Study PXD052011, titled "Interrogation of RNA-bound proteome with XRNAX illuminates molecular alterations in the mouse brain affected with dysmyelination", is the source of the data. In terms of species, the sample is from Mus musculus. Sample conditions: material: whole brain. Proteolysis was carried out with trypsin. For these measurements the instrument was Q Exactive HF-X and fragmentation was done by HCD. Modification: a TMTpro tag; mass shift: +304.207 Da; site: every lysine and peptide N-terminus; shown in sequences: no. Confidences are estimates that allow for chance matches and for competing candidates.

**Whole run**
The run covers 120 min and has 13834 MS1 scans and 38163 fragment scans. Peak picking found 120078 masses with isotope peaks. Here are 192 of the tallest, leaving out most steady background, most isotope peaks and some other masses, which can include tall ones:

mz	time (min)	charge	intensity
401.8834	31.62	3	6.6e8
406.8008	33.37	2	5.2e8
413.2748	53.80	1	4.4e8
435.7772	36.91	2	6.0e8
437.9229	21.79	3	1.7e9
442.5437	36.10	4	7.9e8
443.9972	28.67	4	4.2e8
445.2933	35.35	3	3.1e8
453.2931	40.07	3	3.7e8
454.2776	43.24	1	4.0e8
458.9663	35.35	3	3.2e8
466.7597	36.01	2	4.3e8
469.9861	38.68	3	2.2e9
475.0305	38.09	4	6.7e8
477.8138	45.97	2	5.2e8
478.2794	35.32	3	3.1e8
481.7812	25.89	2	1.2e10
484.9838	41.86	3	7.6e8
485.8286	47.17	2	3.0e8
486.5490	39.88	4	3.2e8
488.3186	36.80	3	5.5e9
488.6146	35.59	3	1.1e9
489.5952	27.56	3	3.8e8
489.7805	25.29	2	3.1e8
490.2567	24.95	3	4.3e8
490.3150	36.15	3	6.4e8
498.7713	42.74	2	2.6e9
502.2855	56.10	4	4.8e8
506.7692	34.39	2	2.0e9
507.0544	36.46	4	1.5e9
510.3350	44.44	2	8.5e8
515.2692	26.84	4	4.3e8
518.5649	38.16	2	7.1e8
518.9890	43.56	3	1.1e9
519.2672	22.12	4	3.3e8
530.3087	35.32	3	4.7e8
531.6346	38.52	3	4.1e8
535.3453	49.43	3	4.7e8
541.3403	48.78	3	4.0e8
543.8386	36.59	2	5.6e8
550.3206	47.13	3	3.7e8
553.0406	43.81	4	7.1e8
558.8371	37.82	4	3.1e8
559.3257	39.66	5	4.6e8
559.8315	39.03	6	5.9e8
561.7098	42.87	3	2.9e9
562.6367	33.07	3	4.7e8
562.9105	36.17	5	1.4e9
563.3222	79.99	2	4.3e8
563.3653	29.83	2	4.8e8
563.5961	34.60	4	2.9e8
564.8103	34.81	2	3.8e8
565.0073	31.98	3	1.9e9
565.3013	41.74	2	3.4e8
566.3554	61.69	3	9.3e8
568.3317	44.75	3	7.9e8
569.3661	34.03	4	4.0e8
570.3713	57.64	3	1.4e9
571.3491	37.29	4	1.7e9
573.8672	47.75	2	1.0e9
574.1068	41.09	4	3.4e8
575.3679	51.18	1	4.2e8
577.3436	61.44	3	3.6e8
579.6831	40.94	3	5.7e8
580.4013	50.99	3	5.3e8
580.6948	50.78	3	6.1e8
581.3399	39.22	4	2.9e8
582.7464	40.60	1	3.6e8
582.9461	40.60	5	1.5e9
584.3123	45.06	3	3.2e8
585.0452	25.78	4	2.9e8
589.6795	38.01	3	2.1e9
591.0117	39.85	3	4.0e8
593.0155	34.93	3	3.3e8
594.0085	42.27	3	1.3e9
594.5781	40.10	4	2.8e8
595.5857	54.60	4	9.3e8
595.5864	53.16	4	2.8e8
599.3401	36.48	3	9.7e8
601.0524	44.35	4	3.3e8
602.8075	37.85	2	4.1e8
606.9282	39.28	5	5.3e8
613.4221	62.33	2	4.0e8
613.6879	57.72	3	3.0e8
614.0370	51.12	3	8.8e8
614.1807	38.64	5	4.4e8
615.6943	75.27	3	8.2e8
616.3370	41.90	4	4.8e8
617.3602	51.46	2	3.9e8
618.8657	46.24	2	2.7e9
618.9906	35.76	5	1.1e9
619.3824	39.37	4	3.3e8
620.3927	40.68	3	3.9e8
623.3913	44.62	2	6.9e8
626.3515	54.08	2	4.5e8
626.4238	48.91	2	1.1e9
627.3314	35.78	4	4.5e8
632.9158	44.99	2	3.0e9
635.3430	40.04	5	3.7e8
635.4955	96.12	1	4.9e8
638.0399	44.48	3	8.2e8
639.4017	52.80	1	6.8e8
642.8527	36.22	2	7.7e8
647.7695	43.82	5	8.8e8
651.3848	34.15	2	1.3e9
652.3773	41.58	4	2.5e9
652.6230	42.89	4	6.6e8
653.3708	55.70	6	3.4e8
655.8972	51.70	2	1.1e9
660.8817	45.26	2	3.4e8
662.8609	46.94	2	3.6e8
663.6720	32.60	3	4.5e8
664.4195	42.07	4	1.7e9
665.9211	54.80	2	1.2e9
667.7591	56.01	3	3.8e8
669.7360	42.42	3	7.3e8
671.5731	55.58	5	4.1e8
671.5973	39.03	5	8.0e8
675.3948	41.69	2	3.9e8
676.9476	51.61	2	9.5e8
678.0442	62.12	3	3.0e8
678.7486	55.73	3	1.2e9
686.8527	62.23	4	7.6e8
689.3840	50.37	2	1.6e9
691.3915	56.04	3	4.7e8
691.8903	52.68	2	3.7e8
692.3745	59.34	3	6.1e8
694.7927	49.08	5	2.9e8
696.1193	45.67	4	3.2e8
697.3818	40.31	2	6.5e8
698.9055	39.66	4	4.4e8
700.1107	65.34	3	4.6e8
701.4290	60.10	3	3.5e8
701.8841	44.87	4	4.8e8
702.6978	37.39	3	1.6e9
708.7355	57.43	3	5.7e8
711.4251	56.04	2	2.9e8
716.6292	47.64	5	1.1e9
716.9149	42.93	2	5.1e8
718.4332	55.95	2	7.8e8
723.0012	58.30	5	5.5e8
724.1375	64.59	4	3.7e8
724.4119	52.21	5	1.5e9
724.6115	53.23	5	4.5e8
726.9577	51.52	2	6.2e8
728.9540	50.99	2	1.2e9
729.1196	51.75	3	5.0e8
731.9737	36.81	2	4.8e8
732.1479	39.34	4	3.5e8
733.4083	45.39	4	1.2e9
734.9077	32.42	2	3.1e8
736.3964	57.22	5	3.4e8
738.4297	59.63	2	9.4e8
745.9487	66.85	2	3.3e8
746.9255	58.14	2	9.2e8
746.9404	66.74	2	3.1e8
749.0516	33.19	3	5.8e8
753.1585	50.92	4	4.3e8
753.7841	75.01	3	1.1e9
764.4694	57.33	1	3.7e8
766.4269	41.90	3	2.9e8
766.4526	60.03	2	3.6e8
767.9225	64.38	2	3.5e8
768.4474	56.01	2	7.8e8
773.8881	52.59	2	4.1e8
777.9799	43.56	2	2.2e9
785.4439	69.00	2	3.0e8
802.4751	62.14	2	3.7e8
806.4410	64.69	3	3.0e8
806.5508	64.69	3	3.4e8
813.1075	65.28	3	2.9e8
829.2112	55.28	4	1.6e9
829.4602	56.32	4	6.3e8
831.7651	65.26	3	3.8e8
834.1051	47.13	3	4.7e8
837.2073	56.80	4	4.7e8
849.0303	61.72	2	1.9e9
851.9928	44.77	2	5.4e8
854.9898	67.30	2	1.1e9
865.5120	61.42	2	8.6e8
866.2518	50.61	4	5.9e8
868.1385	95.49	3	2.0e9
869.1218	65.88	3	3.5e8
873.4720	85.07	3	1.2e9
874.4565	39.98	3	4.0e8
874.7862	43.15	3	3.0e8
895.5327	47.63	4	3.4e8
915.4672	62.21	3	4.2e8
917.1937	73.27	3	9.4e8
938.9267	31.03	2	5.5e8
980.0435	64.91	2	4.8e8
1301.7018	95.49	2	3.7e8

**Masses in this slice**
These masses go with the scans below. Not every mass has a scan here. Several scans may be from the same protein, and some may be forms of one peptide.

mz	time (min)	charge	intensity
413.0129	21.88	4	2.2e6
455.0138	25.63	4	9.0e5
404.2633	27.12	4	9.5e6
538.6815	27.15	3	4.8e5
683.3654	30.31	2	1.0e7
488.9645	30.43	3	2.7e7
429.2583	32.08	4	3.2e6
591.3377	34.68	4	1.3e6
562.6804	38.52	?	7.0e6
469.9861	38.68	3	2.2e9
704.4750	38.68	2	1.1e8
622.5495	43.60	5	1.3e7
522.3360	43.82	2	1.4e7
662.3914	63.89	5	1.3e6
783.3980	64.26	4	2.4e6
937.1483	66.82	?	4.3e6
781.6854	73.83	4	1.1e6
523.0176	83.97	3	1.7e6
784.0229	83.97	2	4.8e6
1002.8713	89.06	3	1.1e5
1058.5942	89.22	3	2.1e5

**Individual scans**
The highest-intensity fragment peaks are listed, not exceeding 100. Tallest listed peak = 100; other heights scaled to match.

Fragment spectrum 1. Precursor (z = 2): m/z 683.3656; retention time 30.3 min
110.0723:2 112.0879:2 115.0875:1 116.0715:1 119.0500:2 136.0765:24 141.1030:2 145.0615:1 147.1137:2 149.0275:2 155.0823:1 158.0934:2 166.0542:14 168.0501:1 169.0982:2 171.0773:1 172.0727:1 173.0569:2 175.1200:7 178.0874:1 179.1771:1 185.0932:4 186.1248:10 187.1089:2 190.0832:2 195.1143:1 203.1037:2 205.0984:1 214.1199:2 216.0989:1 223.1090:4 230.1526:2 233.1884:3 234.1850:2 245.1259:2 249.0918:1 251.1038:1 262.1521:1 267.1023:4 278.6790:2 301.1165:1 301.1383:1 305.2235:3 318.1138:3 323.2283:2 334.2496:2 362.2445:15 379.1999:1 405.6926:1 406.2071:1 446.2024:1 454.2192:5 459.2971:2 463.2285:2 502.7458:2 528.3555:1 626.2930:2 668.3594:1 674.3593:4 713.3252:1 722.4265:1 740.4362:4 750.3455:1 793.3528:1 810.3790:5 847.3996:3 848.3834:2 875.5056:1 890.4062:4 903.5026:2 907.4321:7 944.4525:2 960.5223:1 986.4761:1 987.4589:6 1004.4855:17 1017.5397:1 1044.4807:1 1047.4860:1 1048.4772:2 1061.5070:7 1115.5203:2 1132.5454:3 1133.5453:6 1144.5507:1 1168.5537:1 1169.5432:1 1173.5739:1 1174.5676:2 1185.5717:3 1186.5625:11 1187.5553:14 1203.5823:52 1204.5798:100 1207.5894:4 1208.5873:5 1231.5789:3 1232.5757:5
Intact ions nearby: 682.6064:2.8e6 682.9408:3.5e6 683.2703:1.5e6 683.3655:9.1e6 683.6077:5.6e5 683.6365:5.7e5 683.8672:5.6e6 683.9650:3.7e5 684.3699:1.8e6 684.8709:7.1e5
Interpretation: GPPPSYGGSSR
Confidence in the match: firm
Protein: RNA binding motif protein, X-linked-like-1 (Rbmxl1, Q91VM5) (or a close relative)
Peak assignments:
mz,ion
112.0879,immonium R-NH3
136.0765,immonium Y
158.0934,y1-NH3
175.1200,y1
245.1259,y2-NH3
262.1521,y2
379.1999,internal-PPPS
405.6926,y8++
406.2071,y4
446.2024,y5-NH3
454.2192,y9++
463.2285,y5
502.7458,y10++
626.2930,y6
674.3593,parent-H2O++
713.3252,y7
722.4265,b5-H2O
740.4362,b5
793.3528,y8-NH3
810.3790,y8
875.5056,a6
890.4062,y9-NH3
903.5026,b6
907.4321,y9
960.5223,b7
986.4761,y10-H2O
987.4589,y10-NH3
1004.4855,y10
1017.5397,b8

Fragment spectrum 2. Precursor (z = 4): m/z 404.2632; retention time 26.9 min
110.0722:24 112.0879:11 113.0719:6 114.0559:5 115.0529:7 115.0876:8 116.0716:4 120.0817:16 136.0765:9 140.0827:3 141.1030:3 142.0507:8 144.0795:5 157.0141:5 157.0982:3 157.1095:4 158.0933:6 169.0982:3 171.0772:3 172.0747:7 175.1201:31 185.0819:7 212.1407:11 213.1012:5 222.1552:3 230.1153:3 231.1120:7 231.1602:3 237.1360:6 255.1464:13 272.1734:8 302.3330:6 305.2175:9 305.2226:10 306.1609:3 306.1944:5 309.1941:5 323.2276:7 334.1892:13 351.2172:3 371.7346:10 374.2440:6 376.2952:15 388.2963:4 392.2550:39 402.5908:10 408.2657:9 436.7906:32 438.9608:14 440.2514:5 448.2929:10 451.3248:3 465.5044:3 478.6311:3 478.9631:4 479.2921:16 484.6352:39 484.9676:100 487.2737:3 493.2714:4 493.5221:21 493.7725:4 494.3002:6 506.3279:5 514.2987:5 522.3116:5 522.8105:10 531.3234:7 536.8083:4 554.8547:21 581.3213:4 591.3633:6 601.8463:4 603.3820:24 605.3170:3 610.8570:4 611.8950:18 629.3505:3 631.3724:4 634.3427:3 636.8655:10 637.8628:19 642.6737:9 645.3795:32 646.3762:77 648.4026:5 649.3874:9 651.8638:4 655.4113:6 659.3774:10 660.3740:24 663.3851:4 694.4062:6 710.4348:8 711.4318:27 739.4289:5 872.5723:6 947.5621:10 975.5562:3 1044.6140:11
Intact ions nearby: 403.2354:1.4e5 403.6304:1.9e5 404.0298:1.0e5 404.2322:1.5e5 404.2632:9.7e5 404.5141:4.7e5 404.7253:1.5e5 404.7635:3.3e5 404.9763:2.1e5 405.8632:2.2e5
Interpretation: SPPRPAKPR
Confidence in the match: good
Protein: Myelin-associated oligodendrocyte basic protein (Mobp, Q9D2P8)
Peak assignments:
mz,ion
112.0879,immonium R-NH3
157.1095,y1-H2O
158.0933,y1-NH3
175.1201,y1
255.1464,y2-NH3
272.1734,y2
305.2175,tag ion
371.7346,b4++
392.2550,b1
408.2657,y8+++
436.7906,y5++
448.2929,b7+++
506.3279,y6-NH3++
554.8547,y7-NH3++
603.3820,y8-NH3++
611.8950,y8++
872.5723,y5

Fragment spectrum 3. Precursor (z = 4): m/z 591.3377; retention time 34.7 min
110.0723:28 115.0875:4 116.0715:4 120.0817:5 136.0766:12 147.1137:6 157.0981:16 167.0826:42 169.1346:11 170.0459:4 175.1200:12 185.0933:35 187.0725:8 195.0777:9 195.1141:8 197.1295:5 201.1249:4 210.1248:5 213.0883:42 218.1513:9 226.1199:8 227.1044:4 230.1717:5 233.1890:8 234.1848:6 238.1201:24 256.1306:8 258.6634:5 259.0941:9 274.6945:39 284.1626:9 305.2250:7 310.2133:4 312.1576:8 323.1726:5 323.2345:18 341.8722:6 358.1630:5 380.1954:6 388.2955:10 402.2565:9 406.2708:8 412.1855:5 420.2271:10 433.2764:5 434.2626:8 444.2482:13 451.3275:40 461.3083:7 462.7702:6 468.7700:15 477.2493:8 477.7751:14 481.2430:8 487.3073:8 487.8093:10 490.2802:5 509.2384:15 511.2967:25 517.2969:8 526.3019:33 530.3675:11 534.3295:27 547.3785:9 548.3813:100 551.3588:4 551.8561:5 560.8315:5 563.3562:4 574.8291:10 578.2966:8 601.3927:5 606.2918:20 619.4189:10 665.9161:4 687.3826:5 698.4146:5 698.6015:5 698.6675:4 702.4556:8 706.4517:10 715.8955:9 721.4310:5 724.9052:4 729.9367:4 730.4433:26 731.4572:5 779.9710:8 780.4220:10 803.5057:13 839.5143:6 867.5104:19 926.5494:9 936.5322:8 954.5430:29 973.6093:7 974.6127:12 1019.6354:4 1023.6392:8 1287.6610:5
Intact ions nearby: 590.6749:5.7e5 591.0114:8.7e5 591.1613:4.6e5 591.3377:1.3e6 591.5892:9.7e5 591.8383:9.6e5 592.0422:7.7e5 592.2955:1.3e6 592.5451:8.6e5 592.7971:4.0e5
Interpretation: TQPVHSPPPQGEPSAPK
Confidence in the match: firm
Protein: Neural cell adhesion molecule 1 (Ncam1, A0A0A6YY91)
Peak assignments:
mz,ion
110.0723,immonium H
157.0981,internal-SP-CO
167.0826,internal-SP-H2O
169.1346,internal-PV-CO
185.0933,internal-SP
187.0725,internal-GE
195.1141,internal-PP
197.1295,internal-PV
226.1199,internal-QP
227.1044,internal-EP
238.1201,internal-PSA-H2O
256.1306,internal-PSA
274.6945,y2++
310.2133,y3++
380.1954,internal-PPQG
402.2565,y5++
406.2708,b1
412.1855,internal-PQGE
420.2271,internal-PPPQ
434.2626,b5++
451.3275,y1
468.7700,b6-H2O++
477.2493,internal-PPPQG
477.7751,b6++
517.2969,b2-NH3
526.3019,b7++
530.3675,y2-H2O
534.3295,b2
548.3813,y2
574.8291,b8++
619.4189,y3
687.3826,b10++
702.4556,a4
706.4517,y4
715.8955,b11++
730.4433,b4
780.4220,b12++
803.5057,y5
839.5143,a5
867.5104,b5
926.5494,a6
936.5322,b6-H2O
954.5430,b6

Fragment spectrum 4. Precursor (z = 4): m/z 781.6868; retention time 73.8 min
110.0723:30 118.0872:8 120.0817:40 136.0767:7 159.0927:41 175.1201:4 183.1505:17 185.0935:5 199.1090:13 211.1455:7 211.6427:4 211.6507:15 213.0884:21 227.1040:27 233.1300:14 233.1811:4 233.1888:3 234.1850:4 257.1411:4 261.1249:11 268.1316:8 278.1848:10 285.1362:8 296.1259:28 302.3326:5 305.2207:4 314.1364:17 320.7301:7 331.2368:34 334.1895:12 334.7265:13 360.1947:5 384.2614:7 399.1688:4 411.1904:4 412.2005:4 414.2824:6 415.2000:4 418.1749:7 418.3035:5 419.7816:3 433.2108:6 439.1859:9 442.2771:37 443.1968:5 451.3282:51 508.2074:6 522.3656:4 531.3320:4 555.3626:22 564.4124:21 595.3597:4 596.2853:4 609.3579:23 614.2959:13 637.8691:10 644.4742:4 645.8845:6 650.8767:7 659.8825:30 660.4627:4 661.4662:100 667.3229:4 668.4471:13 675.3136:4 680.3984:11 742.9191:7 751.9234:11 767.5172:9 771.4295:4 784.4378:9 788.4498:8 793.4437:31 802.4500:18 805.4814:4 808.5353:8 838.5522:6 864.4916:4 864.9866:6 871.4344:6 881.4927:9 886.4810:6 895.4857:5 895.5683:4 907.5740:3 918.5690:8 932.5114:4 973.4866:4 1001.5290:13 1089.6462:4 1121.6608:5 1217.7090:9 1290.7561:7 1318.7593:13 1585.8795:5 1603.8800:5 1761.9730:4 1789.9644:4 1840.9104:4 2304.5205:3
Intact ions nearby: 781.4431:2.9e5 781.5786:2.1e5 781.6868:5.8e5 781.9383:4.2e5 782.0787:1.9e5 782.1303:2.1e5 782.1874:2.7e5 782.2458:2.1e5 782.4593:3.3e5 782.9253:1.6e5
Interpretation: RLEVTWQTPSTWPDPESFPLK as its M+1 isotope
Confidence in the match: firm
Protein: Ciliary neurotrophic factor receptor subunit alpha (Cntfr, O88507)
Peak assignments:
mz,ion
120.0817,immonium F
159.0927,immonium W
183.1505,internal-PL-CO
185.0935,internal-PS
199.1090,internal-TP
211.1455,internal-PL
213.0884,internal-PD
227.1040,internal-PE
296.1259,internal-PES-H2O
314.1364,internal-PES
331.2368,y3++
399.1688,internal-WPD
439.1859,internal-PDPE
451.3282,y1
564.4124,y2
609.3579,b7++
650.8767,b8-H2O++
659.8825,b8++
661.4662,y3
742.9191,b10-H2O++
751.9234,b10++
793.4437,b11-H2O++
802.4500,b11++
808.5353,y4
886.4810,b12-H2O++
895.4857,b12++
895.5683,y5
1001.5290,b14++
1089.6462,b6
1121.6608,y7
1217.7090,b7
1290.7561,a8
1318.7593,b8
1585.8795,b11-H2O
1603.8800,b11
1761.9730,a12
1789.9644,b12

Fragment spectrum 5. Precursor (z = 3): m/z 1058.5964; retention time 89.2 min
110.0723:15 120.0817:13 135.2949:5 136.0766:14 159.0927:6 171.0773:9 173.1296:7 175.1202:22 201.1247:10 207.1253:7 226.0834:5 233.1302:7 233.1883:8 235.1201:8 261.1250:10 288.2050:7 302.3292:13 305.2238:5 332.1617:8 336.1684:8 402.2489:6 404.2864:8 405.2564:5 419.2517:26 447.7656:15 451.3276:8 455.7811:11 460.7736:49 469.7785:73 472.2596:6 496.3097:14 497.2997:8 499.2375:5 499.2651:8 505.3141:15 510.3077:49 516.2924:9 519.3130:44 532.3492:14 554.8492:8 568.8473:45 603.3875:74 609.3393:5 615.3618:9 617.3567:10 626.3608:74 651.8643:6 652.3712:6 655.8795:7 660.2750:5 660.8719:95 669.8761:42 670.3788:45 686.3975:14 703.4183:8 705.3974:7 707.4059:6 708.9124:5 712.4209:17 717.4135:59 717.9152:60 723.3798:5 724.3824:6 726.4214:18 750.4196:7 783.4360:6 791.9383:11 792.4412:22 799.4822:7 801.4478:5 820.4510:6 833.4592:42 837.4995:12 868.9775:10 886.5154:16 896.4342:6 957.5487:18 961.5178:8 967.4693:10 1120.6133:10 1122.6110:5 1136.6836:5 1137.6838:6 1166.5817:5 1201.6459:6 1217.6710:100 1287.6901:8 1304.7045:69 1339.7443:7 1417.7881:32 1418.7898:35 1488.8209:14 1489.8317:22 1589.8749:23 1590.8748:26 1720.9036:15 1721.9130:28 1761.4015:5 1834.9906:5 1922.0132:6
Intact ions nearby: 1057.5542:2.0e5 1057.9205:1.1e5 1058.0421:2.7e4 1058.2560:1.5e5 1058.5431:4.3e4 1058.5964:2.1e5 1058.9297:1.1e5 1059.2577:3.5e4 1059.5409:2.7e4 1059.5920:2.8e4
Interpretation: NIAPHTVVDSIMTALSPYASLAVNNIR as its M+2 isotope
Confidence in the match: firm
Protein: RNA-binding protein 5 (Rbm5, Q91YE7)
Peak assignments:
mz,ion
110.0723,immonium H
136.0766,immonium Y
173.1296,internal-TV-CO
175.1202,y1
201.1247,internal-TV
207.1253,internal-PH-CO
233.1302,internal-PY-CO
235.1201,internal-PH
261.1250,internal-PY
288.2050,y2
332.1617,internal-PYA
336.1684,internal-PHT
402.2489,y3
419.2517,b5++
460.7736,b6-H2O++
469.7785,b6++
499.2651,y4-NH3
510.3077,b7-H2O++
516.2924,y4
519.3130,b7++
532.3492,b2
568.8473,b8++
603.3875,b3
609.3393,y11++
615.3618,y5
617.3567,b9-H2O++
626.3608,b9++
660.8719,b10-H2O++
669.8761,b10++
670.3788,b10++ isotope
686.3975,y6
717.4135,b11-H2O++
717.9152,b11-NH3++
726.4214,b11++
783.4360,b12-NH3++
791.9383,b12++
792.4412,b12++ isotope
799.4822,y7
833.4592,b13-H2O++
837.4995,b5
868.9775,b14-H2O++
886.5154,y8
957.5487,y9
1120.6133,y10
1136.6836,b8
1137.6838,b8 isotope
1217.6710,y11
1287.6901,y12-NH3
1304.7045,y12
1417.7881,y13
1418.7898,y13 isotope
1488.8209,y14
1489.8317,y14 isotope
1589.8749,y15
1590.8748,y15 isotope
1720.9036,y16
1721.9130,y16 isotope

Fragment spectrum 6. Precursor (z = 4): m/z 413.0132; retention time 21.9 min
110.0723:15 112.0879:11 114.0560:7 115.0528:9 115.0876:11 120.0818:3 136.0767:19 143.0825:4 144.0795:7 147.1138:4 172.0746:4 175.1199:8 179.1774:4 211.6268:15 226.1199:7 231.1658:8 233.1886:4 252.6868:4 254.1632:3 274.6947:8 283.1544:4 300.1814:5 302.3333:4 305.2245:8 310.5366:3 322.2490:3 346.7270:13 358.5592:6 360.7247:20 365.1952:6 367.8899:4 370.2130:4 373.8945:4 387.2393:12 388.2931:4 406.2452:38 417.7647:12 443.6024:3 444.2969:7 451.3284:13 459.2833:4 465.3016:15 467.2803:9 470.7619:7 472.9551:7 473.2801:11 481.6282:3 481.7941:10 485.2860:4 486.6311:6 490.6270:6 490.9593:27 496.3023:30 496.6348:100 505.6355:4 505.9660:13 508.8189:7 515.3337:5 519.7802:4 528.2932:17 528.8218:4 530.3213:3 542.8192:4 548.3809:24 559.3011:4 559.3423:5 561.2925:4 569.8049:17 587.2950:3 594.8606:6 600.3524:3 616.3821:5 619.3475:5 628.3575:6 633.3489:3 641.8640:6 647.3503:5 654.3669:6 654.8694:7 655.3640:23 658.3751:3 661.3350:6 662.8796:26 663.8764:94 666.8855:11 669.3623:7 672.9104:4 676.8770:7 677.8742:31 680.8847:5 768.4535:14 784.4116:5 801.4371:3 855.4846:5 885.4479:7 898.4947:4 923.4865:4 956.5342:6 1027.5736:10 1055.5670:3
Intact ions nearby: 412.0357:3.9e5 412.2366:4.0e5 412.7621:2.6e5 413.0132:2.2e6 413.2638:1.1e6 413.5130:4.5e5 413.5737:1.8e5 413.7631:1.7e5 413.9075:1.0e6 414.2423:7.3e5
Interpretation: RATSPQRPK
Confidence in the match: good
Protein: Myelin-associated oligodendrocyte basic protein (Mobp, Q9D2P8)
Peak assignments:
mz,ion
112.0879,immonium R-NH3
231.1658,b1++
274.6947,y2++
310.5366,y5+++
360.7247,b4++
367.8899,b7+++
451.3284,y1
465.3016,y5++
473.2801,b6++
508.8189,y6++
515.3337,b2-NH3
542.8192,b7-NH3++
548.3809,y2
559.3423,y7++
594.8606,y8++
616.3821,b3-NH3

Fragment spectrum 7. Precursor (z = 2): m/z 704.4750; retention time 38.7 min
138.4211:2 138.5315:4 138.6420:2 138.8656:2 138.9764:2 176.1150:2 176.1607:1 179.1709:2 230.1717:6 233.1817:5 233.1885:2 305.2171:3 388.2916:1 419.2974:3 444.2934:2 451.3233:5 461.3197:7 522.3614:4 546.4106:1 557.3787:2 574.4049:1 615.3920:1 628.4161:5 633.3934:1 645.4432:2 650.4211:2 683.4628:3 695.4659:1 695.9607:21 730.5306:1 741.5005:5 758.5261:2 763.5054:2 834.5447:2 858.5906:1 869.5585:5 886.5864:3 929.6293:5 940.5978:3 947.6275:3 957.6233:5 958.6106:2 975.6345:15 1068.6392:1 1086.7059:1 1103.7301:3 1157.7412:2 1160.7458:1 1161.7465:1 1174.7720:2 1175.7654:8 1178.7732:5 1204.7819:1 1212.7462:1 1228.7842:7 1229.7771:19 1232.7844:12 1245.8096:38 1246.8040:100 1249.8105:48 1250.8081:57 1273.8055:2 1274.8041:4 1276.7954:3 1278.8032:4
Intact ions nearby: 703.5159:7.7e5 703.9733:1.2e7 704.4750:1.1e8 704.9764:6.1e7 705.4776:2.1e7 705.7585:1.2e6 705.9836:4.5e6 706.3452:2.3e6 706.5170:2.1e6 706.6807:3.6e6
Interpretation: RLALAQK
Confidence in the match: fair
Peak assignments:
mz,ion
305.2171,tag ion
451.3233,y1
461.3197,b1
546.4106,a2
557.3787,b2-NH3
574.4049,b2
628.4161,b3-NH3
633.3934,y3-NH3
645.4432,b3
650.4211,y3
695.4659,parent-H2O++
695.9607,parent-NH3++
730.5306,a4
741.5005,b4-NH3
758.5261,b4
763.5054,y4
834.5447,y5
929.6293,a6
940.5978,b6-NH3
947.6275,y6
957.6233,b6

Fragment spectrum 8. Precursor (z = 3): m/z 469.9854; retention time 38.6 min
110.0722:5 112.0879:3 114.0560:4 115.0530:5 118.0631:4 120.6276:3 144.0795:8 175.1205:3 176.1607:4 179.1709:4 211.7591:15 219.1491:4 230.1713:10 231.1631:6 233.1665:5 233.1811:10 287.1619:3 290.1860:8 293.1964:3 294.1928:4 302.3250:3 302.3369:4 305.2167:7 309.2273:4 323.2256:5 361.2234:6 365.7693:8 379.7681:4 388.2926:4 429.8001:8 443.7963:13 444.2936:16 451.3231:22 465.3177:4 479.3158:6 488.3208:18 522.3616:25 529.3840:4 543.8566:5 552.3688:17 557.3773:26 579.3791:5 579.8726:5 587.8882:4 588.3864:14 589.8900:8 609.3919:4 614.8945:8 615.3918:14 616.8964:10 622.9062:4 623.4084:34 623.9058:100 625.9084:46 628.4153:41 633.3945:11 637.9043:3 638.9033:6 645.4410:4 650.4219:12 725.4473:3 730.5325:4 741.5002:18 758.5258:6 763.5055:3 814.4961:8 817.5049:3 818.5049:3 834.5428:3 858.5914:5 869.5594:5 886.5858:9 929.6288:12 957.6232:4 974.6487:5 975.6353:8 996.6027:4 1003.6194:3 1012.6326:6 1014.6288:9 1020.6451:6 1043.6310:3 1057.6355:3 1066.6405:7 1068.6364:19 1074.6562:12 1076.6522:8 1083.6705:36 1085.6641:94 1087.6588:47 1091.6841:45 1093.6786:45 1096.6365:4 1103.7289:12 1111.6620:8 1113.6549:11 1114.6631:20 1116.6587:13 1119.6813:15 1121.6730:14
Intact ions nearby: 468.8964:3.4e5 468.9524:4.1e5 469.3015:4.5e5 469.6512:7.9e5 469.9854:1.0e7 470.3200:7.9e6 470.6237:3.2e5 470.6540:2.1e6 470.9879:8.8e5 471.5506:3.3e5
Interpretation: RLALAQK
Confidence in the match: fair
Peak assignments:
mz,ion
112.0879,immonium R-NH3
231.1631,b1++
305.2167,tag ion
323.2256,b3++
379.7681,b4++
451.3231,y1
479.3158,b6++
557.3773,b2-NH3
579.3791,y2
628.4153,b3-NH3
633.3945,y3-NH3
645.4410,b3
650.4219,y3
730.5325,a4
741.5002,b4-NH3
758.5258,b4
763.5055,y4
834.5428,y5
929.6288,a6
957.6232,b6

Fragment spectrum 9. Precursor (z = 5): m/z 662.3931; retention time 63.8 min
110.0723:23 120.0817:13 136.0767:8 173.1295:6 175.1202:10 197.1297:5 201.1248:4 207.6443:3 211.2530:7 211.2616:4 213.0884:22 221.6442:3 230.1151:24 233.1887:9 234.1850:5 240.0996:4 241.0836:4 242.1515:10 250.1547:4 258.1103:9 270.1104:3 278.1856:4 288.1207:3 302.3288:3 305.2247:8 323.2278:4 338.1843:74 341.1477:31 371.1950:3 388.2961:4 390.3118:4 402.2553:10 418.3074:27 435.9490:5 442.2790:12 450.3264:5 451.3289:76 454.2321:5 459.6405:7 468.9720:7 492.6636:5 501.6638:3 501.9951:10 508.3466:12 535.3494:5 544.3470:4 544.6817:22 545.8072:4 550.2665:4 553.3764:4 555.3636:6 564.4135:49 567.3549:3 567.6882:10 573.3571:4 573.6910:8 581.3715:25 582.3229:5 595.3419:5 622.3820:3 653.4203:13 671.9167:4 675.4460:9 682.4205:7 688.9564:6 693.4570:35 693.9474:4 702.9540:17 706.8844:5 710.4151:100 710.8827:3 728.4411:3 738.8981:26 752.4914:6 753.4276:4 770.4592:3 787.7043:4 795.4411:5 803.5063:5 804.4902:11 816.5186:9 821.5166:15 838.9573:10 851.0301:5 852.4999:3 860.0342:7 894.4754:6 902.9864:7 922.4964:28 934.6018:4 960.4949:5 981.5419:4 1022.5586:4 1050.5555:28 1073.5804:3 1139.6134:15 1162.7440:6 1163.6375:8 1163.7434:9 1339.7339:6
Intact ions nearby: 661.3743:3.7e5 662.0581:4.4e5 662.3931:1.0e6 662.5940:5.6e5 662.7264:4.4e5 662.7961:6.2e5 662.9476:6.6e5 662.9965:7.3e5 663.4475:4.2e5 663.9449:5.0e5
Interpretation: RDKPVTVVQSIGTEVIGTLRPDYR
Confidence in the match: firm
Protein: Hepatic and glial cell adhesion molecule (Hepacam, Q640R3)
Peak assignments:
mz,ion
136.0767,immonium Y
175.1202,y1
270.1104,internal-GTE-H2O
288.1207,internal-GTE
338.1843,y2
402.2553,b5+++
435.9490,b6+++
468.9720,b7+++
501.9951,b8+++
544.3470,b4-H2O++
544.6817,b9+++
545.8072,y9++
550.2665,y4
573.6910,b10+++
595.3419,y10++
653.4203,b6++
693.9474,b7-H2O++
702.9540,b7++
738.8981,y13++
752.4914,b8++
795.4411,y14++
816.5186,b9++
838.9573,y15++
851.0301,b10-H2O++
860.0342,b10++
894.4754,y16-NH3++
902.9864,y16++
960.4949,y8-NH3
1073.5804,y9-NH3

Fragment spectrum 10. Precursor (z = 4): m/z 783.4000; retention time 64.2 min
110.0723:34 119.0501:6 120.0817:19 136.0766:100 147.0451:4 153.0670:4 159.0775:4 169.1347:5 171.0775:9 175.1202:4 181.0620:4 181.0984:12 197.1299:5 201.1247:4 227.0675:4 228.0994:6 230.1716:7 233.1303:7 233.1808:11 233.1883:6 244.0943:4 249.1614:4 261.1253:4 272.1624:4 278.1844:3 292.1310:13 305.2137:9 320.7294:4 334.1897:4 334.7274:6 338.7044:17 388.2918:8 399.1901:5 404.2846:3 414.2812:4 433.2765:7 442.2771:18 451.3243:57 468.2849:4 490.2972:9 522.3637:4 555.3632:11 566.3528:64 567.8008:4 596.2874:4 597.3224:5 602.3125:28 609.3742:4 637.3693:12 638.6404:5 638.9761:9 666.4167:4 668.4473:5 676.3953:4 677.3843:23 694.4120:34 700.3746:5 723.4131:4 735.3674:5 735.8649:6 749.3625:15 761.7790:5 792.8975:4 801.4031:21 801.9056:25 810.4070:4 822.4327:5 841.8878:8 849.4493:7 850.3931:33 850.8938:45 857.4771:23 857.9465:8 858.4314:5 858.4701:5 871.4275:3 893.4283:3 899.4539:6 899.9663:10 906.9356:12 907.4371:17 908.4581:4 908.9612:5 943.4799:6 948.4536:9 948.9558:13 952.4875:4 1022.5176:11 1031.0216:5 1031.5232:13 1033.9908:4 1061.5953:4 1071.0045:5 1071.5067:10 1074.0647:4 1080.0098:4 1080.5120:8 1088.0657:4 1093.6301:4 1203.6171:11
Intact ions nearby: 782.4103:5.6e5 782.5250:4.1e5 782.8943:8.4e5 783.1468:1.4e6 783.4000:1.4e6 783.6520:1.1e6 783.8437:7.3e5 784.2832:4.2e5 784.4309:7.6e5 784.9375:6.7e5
Interpretation: HDEEDYVEMKEQMYQDK as its M+1 isotope
Confidence in the match: good
Protein: Sin3 histone deacetylase corepressor complex component SDS3 (Suds3, Q8BR65)
Peak assignments:
mz,ion
110.0723,immonium H
136.0766,immonium Y
338.7044,y3-H2O++
414.2812,a1
442.2771,b1
451.3243,y1
566.3528,y2
676.3953,y3-H2O
677.3843,y3-NH3
694.4120,y3
857.4771,y4
858.4314,y15+++

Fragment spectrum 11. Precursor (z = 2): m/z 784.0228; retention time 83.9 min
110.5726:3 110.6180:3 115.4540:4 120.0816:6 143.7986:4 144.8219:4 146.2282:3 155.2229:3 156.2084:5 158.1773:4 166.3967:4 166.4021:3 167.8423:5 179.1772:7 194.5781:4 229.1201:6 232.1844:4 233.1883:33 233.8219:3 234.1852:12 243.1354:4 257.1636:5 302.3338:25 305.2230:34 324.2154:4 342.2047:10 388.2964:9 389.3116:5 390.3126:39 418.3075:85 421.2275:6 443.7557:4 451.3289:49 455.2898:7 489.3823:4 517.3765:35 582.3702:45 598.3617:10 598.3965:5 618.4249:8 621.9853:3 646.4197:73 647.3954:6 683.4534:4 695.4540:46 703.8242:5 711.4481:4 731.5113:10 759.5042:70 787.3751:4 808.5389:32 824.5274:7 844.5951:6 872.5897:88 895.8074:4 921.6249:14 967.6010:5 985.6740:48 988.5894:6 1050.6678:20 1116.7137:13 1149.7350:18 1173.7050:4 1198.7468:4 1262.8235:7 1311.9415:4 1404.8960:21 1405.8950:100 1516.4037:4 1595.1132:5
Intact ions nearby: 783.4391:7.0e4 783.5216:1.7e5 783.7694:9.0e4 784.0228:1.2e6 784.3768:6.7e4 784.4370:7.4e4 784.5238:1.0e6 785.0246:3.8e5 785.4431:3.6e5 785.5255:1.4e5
Interpretation: IVEILLMK
Confidence in the match: firm
Protein: RNA binding motif protein, X-linked-like-1 (Rbmxl1, Q91VM5)
Peak assignments:
mz,ion
229.1201,internal-VE
243.1354,internal-EI
342.2047,internal-VEI
390.3126,a1
418.3075,b1
451.3289,y1
455.2898,internal-VEIL
489.3823,a2
517.3765,b2
582.3702,y2
618.4249,a3
646.4197,b3
695.4540,y3
731.5113,a4
759.5042,b4
808.5389,y4
844.5951,a5
872.5897,b5
921.6249,y5
985.6740,b6
1050.6678,y6
1116.7137,b7
1149.7350,y7

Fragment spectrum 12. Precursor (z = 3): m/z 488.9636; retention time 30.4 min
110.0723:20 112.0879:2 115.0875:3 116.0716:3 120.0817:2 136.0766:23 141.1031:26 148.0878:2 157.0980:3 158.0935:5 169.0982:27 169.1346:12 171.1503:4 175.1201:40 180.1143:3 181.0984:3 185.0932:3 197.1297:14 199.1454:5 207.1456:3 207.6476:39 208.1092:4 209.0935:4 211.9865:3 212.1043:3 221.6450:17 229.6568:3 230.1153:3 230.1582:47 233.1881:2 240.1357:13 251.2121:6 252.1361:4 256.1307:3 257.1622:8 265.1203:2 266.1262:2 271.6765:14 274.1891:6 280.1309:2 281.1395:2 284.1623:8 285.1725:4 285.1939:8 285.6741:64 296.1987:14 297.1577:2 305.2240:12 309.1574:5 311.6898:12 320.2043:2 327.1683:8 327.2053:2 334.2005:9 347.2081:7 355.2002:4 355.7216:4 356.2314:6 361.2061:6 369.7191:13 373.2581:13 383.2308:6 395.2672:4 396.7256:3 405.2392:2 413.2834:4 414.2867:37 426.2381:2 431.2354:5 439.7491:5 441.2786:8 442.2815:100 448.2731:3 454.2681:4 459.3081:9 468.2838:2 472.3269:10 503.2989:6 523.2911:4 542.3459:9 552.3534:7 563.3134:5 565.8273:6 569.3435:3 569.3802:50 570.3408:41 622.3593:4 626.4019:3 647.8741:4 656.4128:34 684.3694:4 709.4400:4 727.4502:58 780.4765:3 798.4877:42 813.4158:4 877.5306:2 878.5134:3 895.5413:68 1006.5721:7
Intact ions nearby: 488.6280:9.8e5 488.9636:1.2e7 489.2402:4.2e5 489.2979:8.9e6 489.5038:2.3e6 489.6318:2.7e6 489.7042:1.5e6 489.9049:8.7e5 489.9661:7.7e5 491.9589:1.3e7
Interpretation: HQPAASPVVVR
Confidence in the match: firm
Protein: Myelin-associated oligodendrocyte basic protein (Mobp, Q9D2P8)
Peak assignments:
mz,ion
110.0723,immonium H
112.0879,immonium R-NH3
141.1031,internal-PA-CO
157.0980,internal-SP-CO
158.0935,y1-NH3
169.0982,internal-PA
169.1346,internal-PV-CO
171.1503,internal-VV-CO
175.1201,y1
185.0932,internal-SP
197.1297,internal-PV
199.1454,internal-VV
212.1043,internal-AAS-H2O
230.1153,internal-AAS
240.1357,internal-PAA
256.1307,internal-ASP
257.1622,y2-NH3
274.1891,y2
284.1623,internal-SPV
285.1939,y5++
285.6741,b2++
296.1987,internal-PVV
297.1577,internal-QPA
327.1683,internal-PAAS
334.2005,b3++
355.2002,internal-ASPV
356.2314,y3-NH3
361.2061,b4-NH3++
369.7191,b4++
373.2581,y3
383.2308,internal-SPVV
395.2672,internal-PVVV
396.7256,b5-NH3++
405.2392,b5++
439.7491,b6-H2O++
448.2731,y9++
472.3269,y4
503.2989,y10-H2O++
523.2911,internal-PAASPV
542.3459,a2
552.3534,y5-NH3
569.3802,y5
570.3408,b2
656.4128,y6
709.4400,y7-H2O
727.4502,y7
780.4765,y8-H2O
798.4877,y8
877.5306,y9-H2O
878.5134,y9-NH3
895.5413,y9
1006.5721,y10-NH3

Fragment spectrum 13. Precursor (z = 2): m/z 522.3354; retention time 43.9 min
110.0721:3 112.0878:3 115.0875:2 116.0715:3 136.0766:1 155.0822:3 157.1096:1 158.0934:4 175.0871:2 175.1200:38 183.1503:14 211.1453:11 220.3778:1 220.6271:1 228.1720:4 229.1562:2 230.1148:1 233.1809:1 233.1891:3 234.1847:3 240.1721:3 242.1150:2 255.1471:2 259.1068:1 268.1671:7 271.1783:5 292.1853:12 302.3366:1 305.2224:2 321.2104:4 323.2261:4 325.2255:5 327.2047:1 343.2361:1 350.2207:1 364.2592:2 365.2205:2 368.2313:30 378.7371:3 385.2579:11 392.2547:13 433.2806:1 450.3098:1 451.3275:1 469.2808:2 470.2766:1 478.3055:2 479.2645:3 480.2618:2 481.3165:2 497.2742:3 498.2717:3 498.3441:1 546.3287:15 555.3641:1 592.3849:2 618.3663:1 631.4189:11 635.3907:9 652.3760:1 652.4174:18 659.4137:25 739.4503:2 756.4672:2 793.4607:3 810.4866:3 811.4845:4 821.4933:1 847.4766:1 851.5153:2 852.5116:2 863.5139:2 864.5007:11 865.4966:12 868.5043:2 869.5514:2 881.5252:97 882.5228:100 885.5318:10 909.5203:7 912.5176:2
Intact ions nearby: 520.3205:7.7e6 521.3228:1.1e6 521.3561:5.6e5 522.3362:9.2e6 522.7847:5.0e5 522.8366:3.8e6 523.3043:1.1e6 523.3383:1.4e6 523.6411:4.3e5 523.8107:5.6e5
Interpretation: SPGLPIR
Confidence in the match: firm
Protein: Hepatic and glial cell adhesion molecule (Hepacam, Q640R3) (or a close relative)
Peak assignments:
mz,ion
112.0878,immonium R-NH3
157.1096,y1-H2O
158.0934,y1-NH3
175.1200,y1
268.1671,internal-PGL
271.1783,y2-NH3
364.2592,a1
365.2205,internal-PGLP
368.2313,y3-NH3
385.2579,y3
392.2547,b1
478.3055,internal-PGLPI
481.3165,y4-NH3
498.3441,y4
546.3287,b3
555.3641,y5
631.4189,a4
635.3907,y6-NH3
652.4174,y6
659.4137,b4
756.4672,b5
869.5514,b6

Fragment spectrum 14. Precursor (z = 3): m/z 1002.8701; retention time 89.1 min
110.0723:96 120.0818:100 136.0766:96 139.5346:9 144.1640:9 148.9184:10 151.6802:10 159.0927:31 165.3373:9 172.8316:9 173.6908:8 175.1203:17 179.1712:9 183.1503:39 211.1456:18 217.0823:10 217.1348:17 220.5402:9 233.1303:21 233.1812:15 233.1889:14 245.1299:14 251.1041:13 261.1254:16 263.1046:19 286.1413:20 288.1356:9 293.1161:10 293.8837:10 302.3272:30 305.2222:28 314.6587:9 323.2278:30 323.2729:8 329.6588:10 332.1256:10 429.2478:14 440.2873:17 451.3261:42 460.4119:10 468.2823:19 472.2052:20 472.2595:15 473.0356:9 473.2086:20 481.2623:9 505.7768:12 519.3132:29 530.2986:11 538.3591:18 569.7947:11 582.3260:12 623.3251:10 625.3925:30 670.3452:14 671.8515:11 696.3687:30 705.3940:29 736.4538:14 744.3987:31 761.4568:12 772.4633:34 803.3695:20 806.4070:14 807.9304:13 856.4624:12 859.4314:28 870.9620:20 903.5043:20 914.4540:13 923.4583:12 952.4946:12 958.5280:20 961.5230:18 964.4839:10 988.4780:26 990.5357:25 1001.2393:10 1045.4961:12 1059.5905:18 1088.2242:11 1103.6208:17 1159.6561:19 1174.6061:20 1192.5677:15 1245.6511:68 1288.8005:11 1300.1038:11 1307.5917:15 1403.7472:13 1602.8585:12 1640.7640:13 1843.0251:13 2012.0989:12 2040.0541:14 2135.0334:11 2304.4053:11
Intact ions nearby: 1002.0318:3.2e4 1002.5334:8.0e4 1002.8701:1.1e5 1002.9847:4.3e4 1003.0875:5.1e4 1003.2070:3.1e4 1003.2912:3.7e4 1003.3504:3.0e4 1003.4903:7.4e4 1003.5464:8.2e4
Interpretation: YFEITSEAPFLHYLSMFSSK as its M+1 isotope
Confidence in the match: firm
Protein: Coronin-1A (Coro1a, O89053)
Peak assignments:
mz,ion
110.0723,immonium H
120.0818,immonium F
136.0766,immonium Y
440.2873,a1
451.3261,y1
468.2823,b1
538.3591,y2
625.3925,y3
744.3987,b3
772.4633,y4
903.5043,y5
958.5280,b5
990.5357,y6
1103.6208,y7
1174.6061,b7
1245.6511,b8
1403.7472,y9
1602.8585,b11

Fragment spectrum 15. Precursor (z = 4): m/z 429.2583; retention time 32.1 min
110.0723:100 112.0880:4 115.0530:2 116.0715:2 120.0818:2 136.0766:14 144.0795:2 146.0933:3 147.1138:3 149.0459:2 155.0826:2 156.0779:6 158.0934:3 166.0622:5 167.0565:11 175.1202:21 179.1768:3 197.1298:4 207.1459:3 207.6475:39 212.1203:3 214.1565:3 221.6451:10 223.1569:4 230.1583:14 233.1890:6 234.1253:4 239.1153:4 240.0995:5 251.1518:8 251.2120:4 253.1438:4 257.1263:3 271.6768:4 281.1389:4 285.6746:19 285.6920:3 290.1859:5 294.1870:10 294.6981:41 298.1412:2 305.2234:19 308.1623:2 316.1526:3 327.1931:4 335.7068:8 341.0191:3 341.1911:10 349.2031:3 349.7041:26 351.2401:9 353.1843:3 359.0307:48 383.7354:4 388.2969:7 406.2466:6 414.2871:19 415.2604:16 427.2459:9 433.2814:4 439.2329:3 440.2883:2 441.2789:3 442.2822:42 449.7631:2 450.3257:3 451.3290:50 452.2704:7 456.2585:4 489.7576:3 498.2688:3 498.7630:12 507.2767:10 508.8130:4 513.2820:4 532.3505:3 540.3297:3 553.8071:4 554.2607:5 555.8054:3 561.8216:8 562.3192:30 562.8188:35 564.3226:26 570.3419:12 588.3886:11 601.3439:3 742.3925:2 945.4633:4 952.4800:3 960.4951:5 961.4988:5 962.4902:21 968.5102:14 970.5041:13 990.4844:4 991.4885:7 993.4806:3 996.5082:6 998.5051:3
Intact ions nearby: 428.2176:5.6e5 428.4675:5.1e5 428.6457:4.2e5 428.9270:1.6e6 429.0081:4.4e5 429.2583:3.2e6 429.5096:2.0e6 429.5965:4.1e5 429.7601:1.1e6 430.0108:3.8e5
Interpretation: HQQLSDLHK
Confidence in the match: firm
Protein: RNA-binding protein 5 (Rbm5, Q91YE7)
Peak assignments:
mz,ion
110.0723,immonium H
221.6451,b1++
285.6746,b2++
294.6981,y2++
316.1526,internal-LSD
341.1911,b3-NH3++
349.7041,b3++
351.2401,y3++
406.2466,b4++
414.2871,a1
442.2822,b1
449.7631,b5++
451.3290,y1
452.2704,y5++
498.2688,b6-H2O++
498.7630,b6-NH3++
507.2767,b6++
508.8130,y6++
570.3419,b2
588.3886,y2

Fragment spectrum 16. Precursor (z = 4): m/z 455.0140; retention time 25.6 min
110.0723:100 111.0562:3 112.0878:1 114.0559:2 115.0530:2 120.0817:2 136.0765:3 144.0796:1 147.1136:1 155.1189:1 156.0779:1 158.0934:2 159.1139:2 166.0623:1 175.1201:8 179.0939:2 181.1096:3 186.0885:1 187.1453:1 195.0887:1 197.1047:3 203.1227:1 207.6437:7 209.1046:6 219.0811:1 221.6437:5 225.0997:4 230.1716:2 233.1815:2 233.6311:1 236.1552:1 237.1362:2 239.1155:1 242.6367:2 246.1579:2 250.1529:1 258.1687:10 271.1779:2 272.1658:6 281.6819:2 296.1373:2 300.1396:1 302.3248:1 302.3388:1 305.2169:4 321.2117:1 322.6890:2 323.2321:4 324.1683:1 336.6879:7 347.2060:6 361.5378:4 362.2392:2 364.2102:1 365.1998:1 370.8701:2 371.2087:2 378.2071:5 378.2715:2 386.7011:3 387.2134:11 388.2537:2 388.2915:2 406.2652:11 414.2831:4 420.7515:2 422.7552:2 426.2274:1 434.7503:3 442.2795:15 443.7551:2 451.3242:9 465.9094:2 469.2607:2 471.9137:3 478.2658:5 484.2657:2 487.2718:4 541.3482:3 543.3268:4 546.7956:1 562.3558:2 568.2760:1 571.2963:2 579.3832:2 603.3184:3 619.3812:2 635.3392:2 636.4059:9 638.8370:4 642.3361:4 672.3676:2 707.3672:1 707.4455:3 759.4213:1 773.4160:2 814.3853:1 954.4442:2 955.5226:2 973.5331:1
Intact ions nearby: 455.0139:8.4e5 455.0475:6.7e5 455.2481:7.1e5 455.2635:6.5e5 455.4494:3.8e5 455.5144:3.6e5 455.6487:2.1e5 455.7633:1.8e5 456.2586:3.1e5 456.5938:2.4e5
Interpretation: THETLSHAGQK
Confidence in the match: firm
Protein: Tumor protein D53 (Tpd52l1, O54818)
Peak assignments:
mz,ion
110.0723,immonium H
158.0934,internal-GQ-CO
181.1096,internal-HA-CO
186.0885,internal-GQ
197.1047,internal-SH-CO
209.1046,internal-HA
225.0997,internal-SH
272.1658,b2++
281.6819,y2-NH3++
296.1373,internal-SHA
305.2169,tag ion
336.6879,b3++
370.8701,b7+++
378.2071,b4-H2O++
378.2715,a1
387.2134,b4++
406.2652,b1
422.7552,y5++
434.7503,b5-H2O++
443.7551,b5++
451.3242,y1
478.2658,b6-H2O++
487.2718,b6++
543.3268,b2
546.7956,b7-H2O++
562.3558,y2-NH3
579.3832,y2
619.3812,y3-NH3
636.4059,y3
672.3676,b3
707.4455,y4
773.4160,b4
955.5226,b6-H2O
973.5331,b6

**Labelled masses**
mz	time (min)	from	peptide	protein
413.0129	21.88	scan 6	RATSPQRPK	Mobp
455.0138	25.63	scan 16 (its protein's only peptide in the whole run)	THETLSHAGQK	Tpd52l1 (rests on one peptide)
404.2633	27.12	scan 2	SPPRPAKPR	Mobp
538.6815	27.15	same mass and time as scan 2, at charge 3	SPPRPAKPR	Mobp
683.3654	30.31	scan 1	GPPPSYGGSSR	Rbmxl1 (or a close relative)
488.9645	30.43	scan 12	HQPAASPVVVR	Mobp
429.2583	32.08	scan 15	HQQLSDLHK	Rbm5
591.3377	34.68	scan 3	TQPVHSPPPQGEPSAPK	Ncam1
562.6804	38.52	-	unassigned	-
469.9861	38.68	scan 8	RLALAQK (uncertain)	-
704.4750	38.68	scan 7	RLALAQK (uncertain)	-
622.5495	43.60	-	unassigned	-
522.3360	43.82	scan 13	SPGLPIR	Hepacam (or a close relative)
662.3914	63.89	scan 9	RDKPVTVVQSIGTEVIGTLRPDYR	Hepacam
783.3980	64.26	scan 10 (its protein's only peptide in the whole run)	HDEEDYVEMKEQMYQDK as its M+1 isotope	Suds3 (rests on one peptide)
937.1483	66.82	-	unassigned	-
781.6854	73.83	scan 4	RLEVTWQTPSTWPDPESFPLK as its M+1 isotope	Cntfr
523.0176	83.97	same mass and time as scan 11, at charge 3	IVEILLMK	Rbmxl1
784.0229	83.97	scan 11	IVEILLMK	Rbmxl1
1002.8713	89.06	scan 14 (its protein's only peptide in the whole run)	YFEITSEAPFLHYLSMFSSK as its M+1 isotope	Coro1a (rests on one peptide)
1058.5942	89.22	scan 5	NIAPHTVVDSIMTALSPYASLAVNNIR as its M+2 isotope	Rbm5

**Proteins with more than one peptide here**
- Scans 1 and 11: 2 peptides of RNA binding motif protein, X-linked-like-1 (Rbmxl1, Q91VM5). These scans cover residues 34-41 and 296-306 of its 388 residues. 1 of the peptides could also come from a close relative.
- Scans 2, 6 and 12: 3 peptides of Myelin-associated oligodendrocyte basic protein (Mobp, Q9D2P8). These scans cover residues 71-90 and 107-115 of its 170 residues.
- Scans 5 and 15: 2 peptides of RNA-binding protein 5 (Rbm5, Q91YE7). These scans cover residues 237-263 and 665-673 of its 815 residues.
- Scans 9 and 13: 2 peptides of Hepatic and glial cell adhesion molecule (Hepacam, Q640R3). These scans cover residues 73-96 and 352-358 of its 418 residues. 1 of the peptides could also come from a close relative.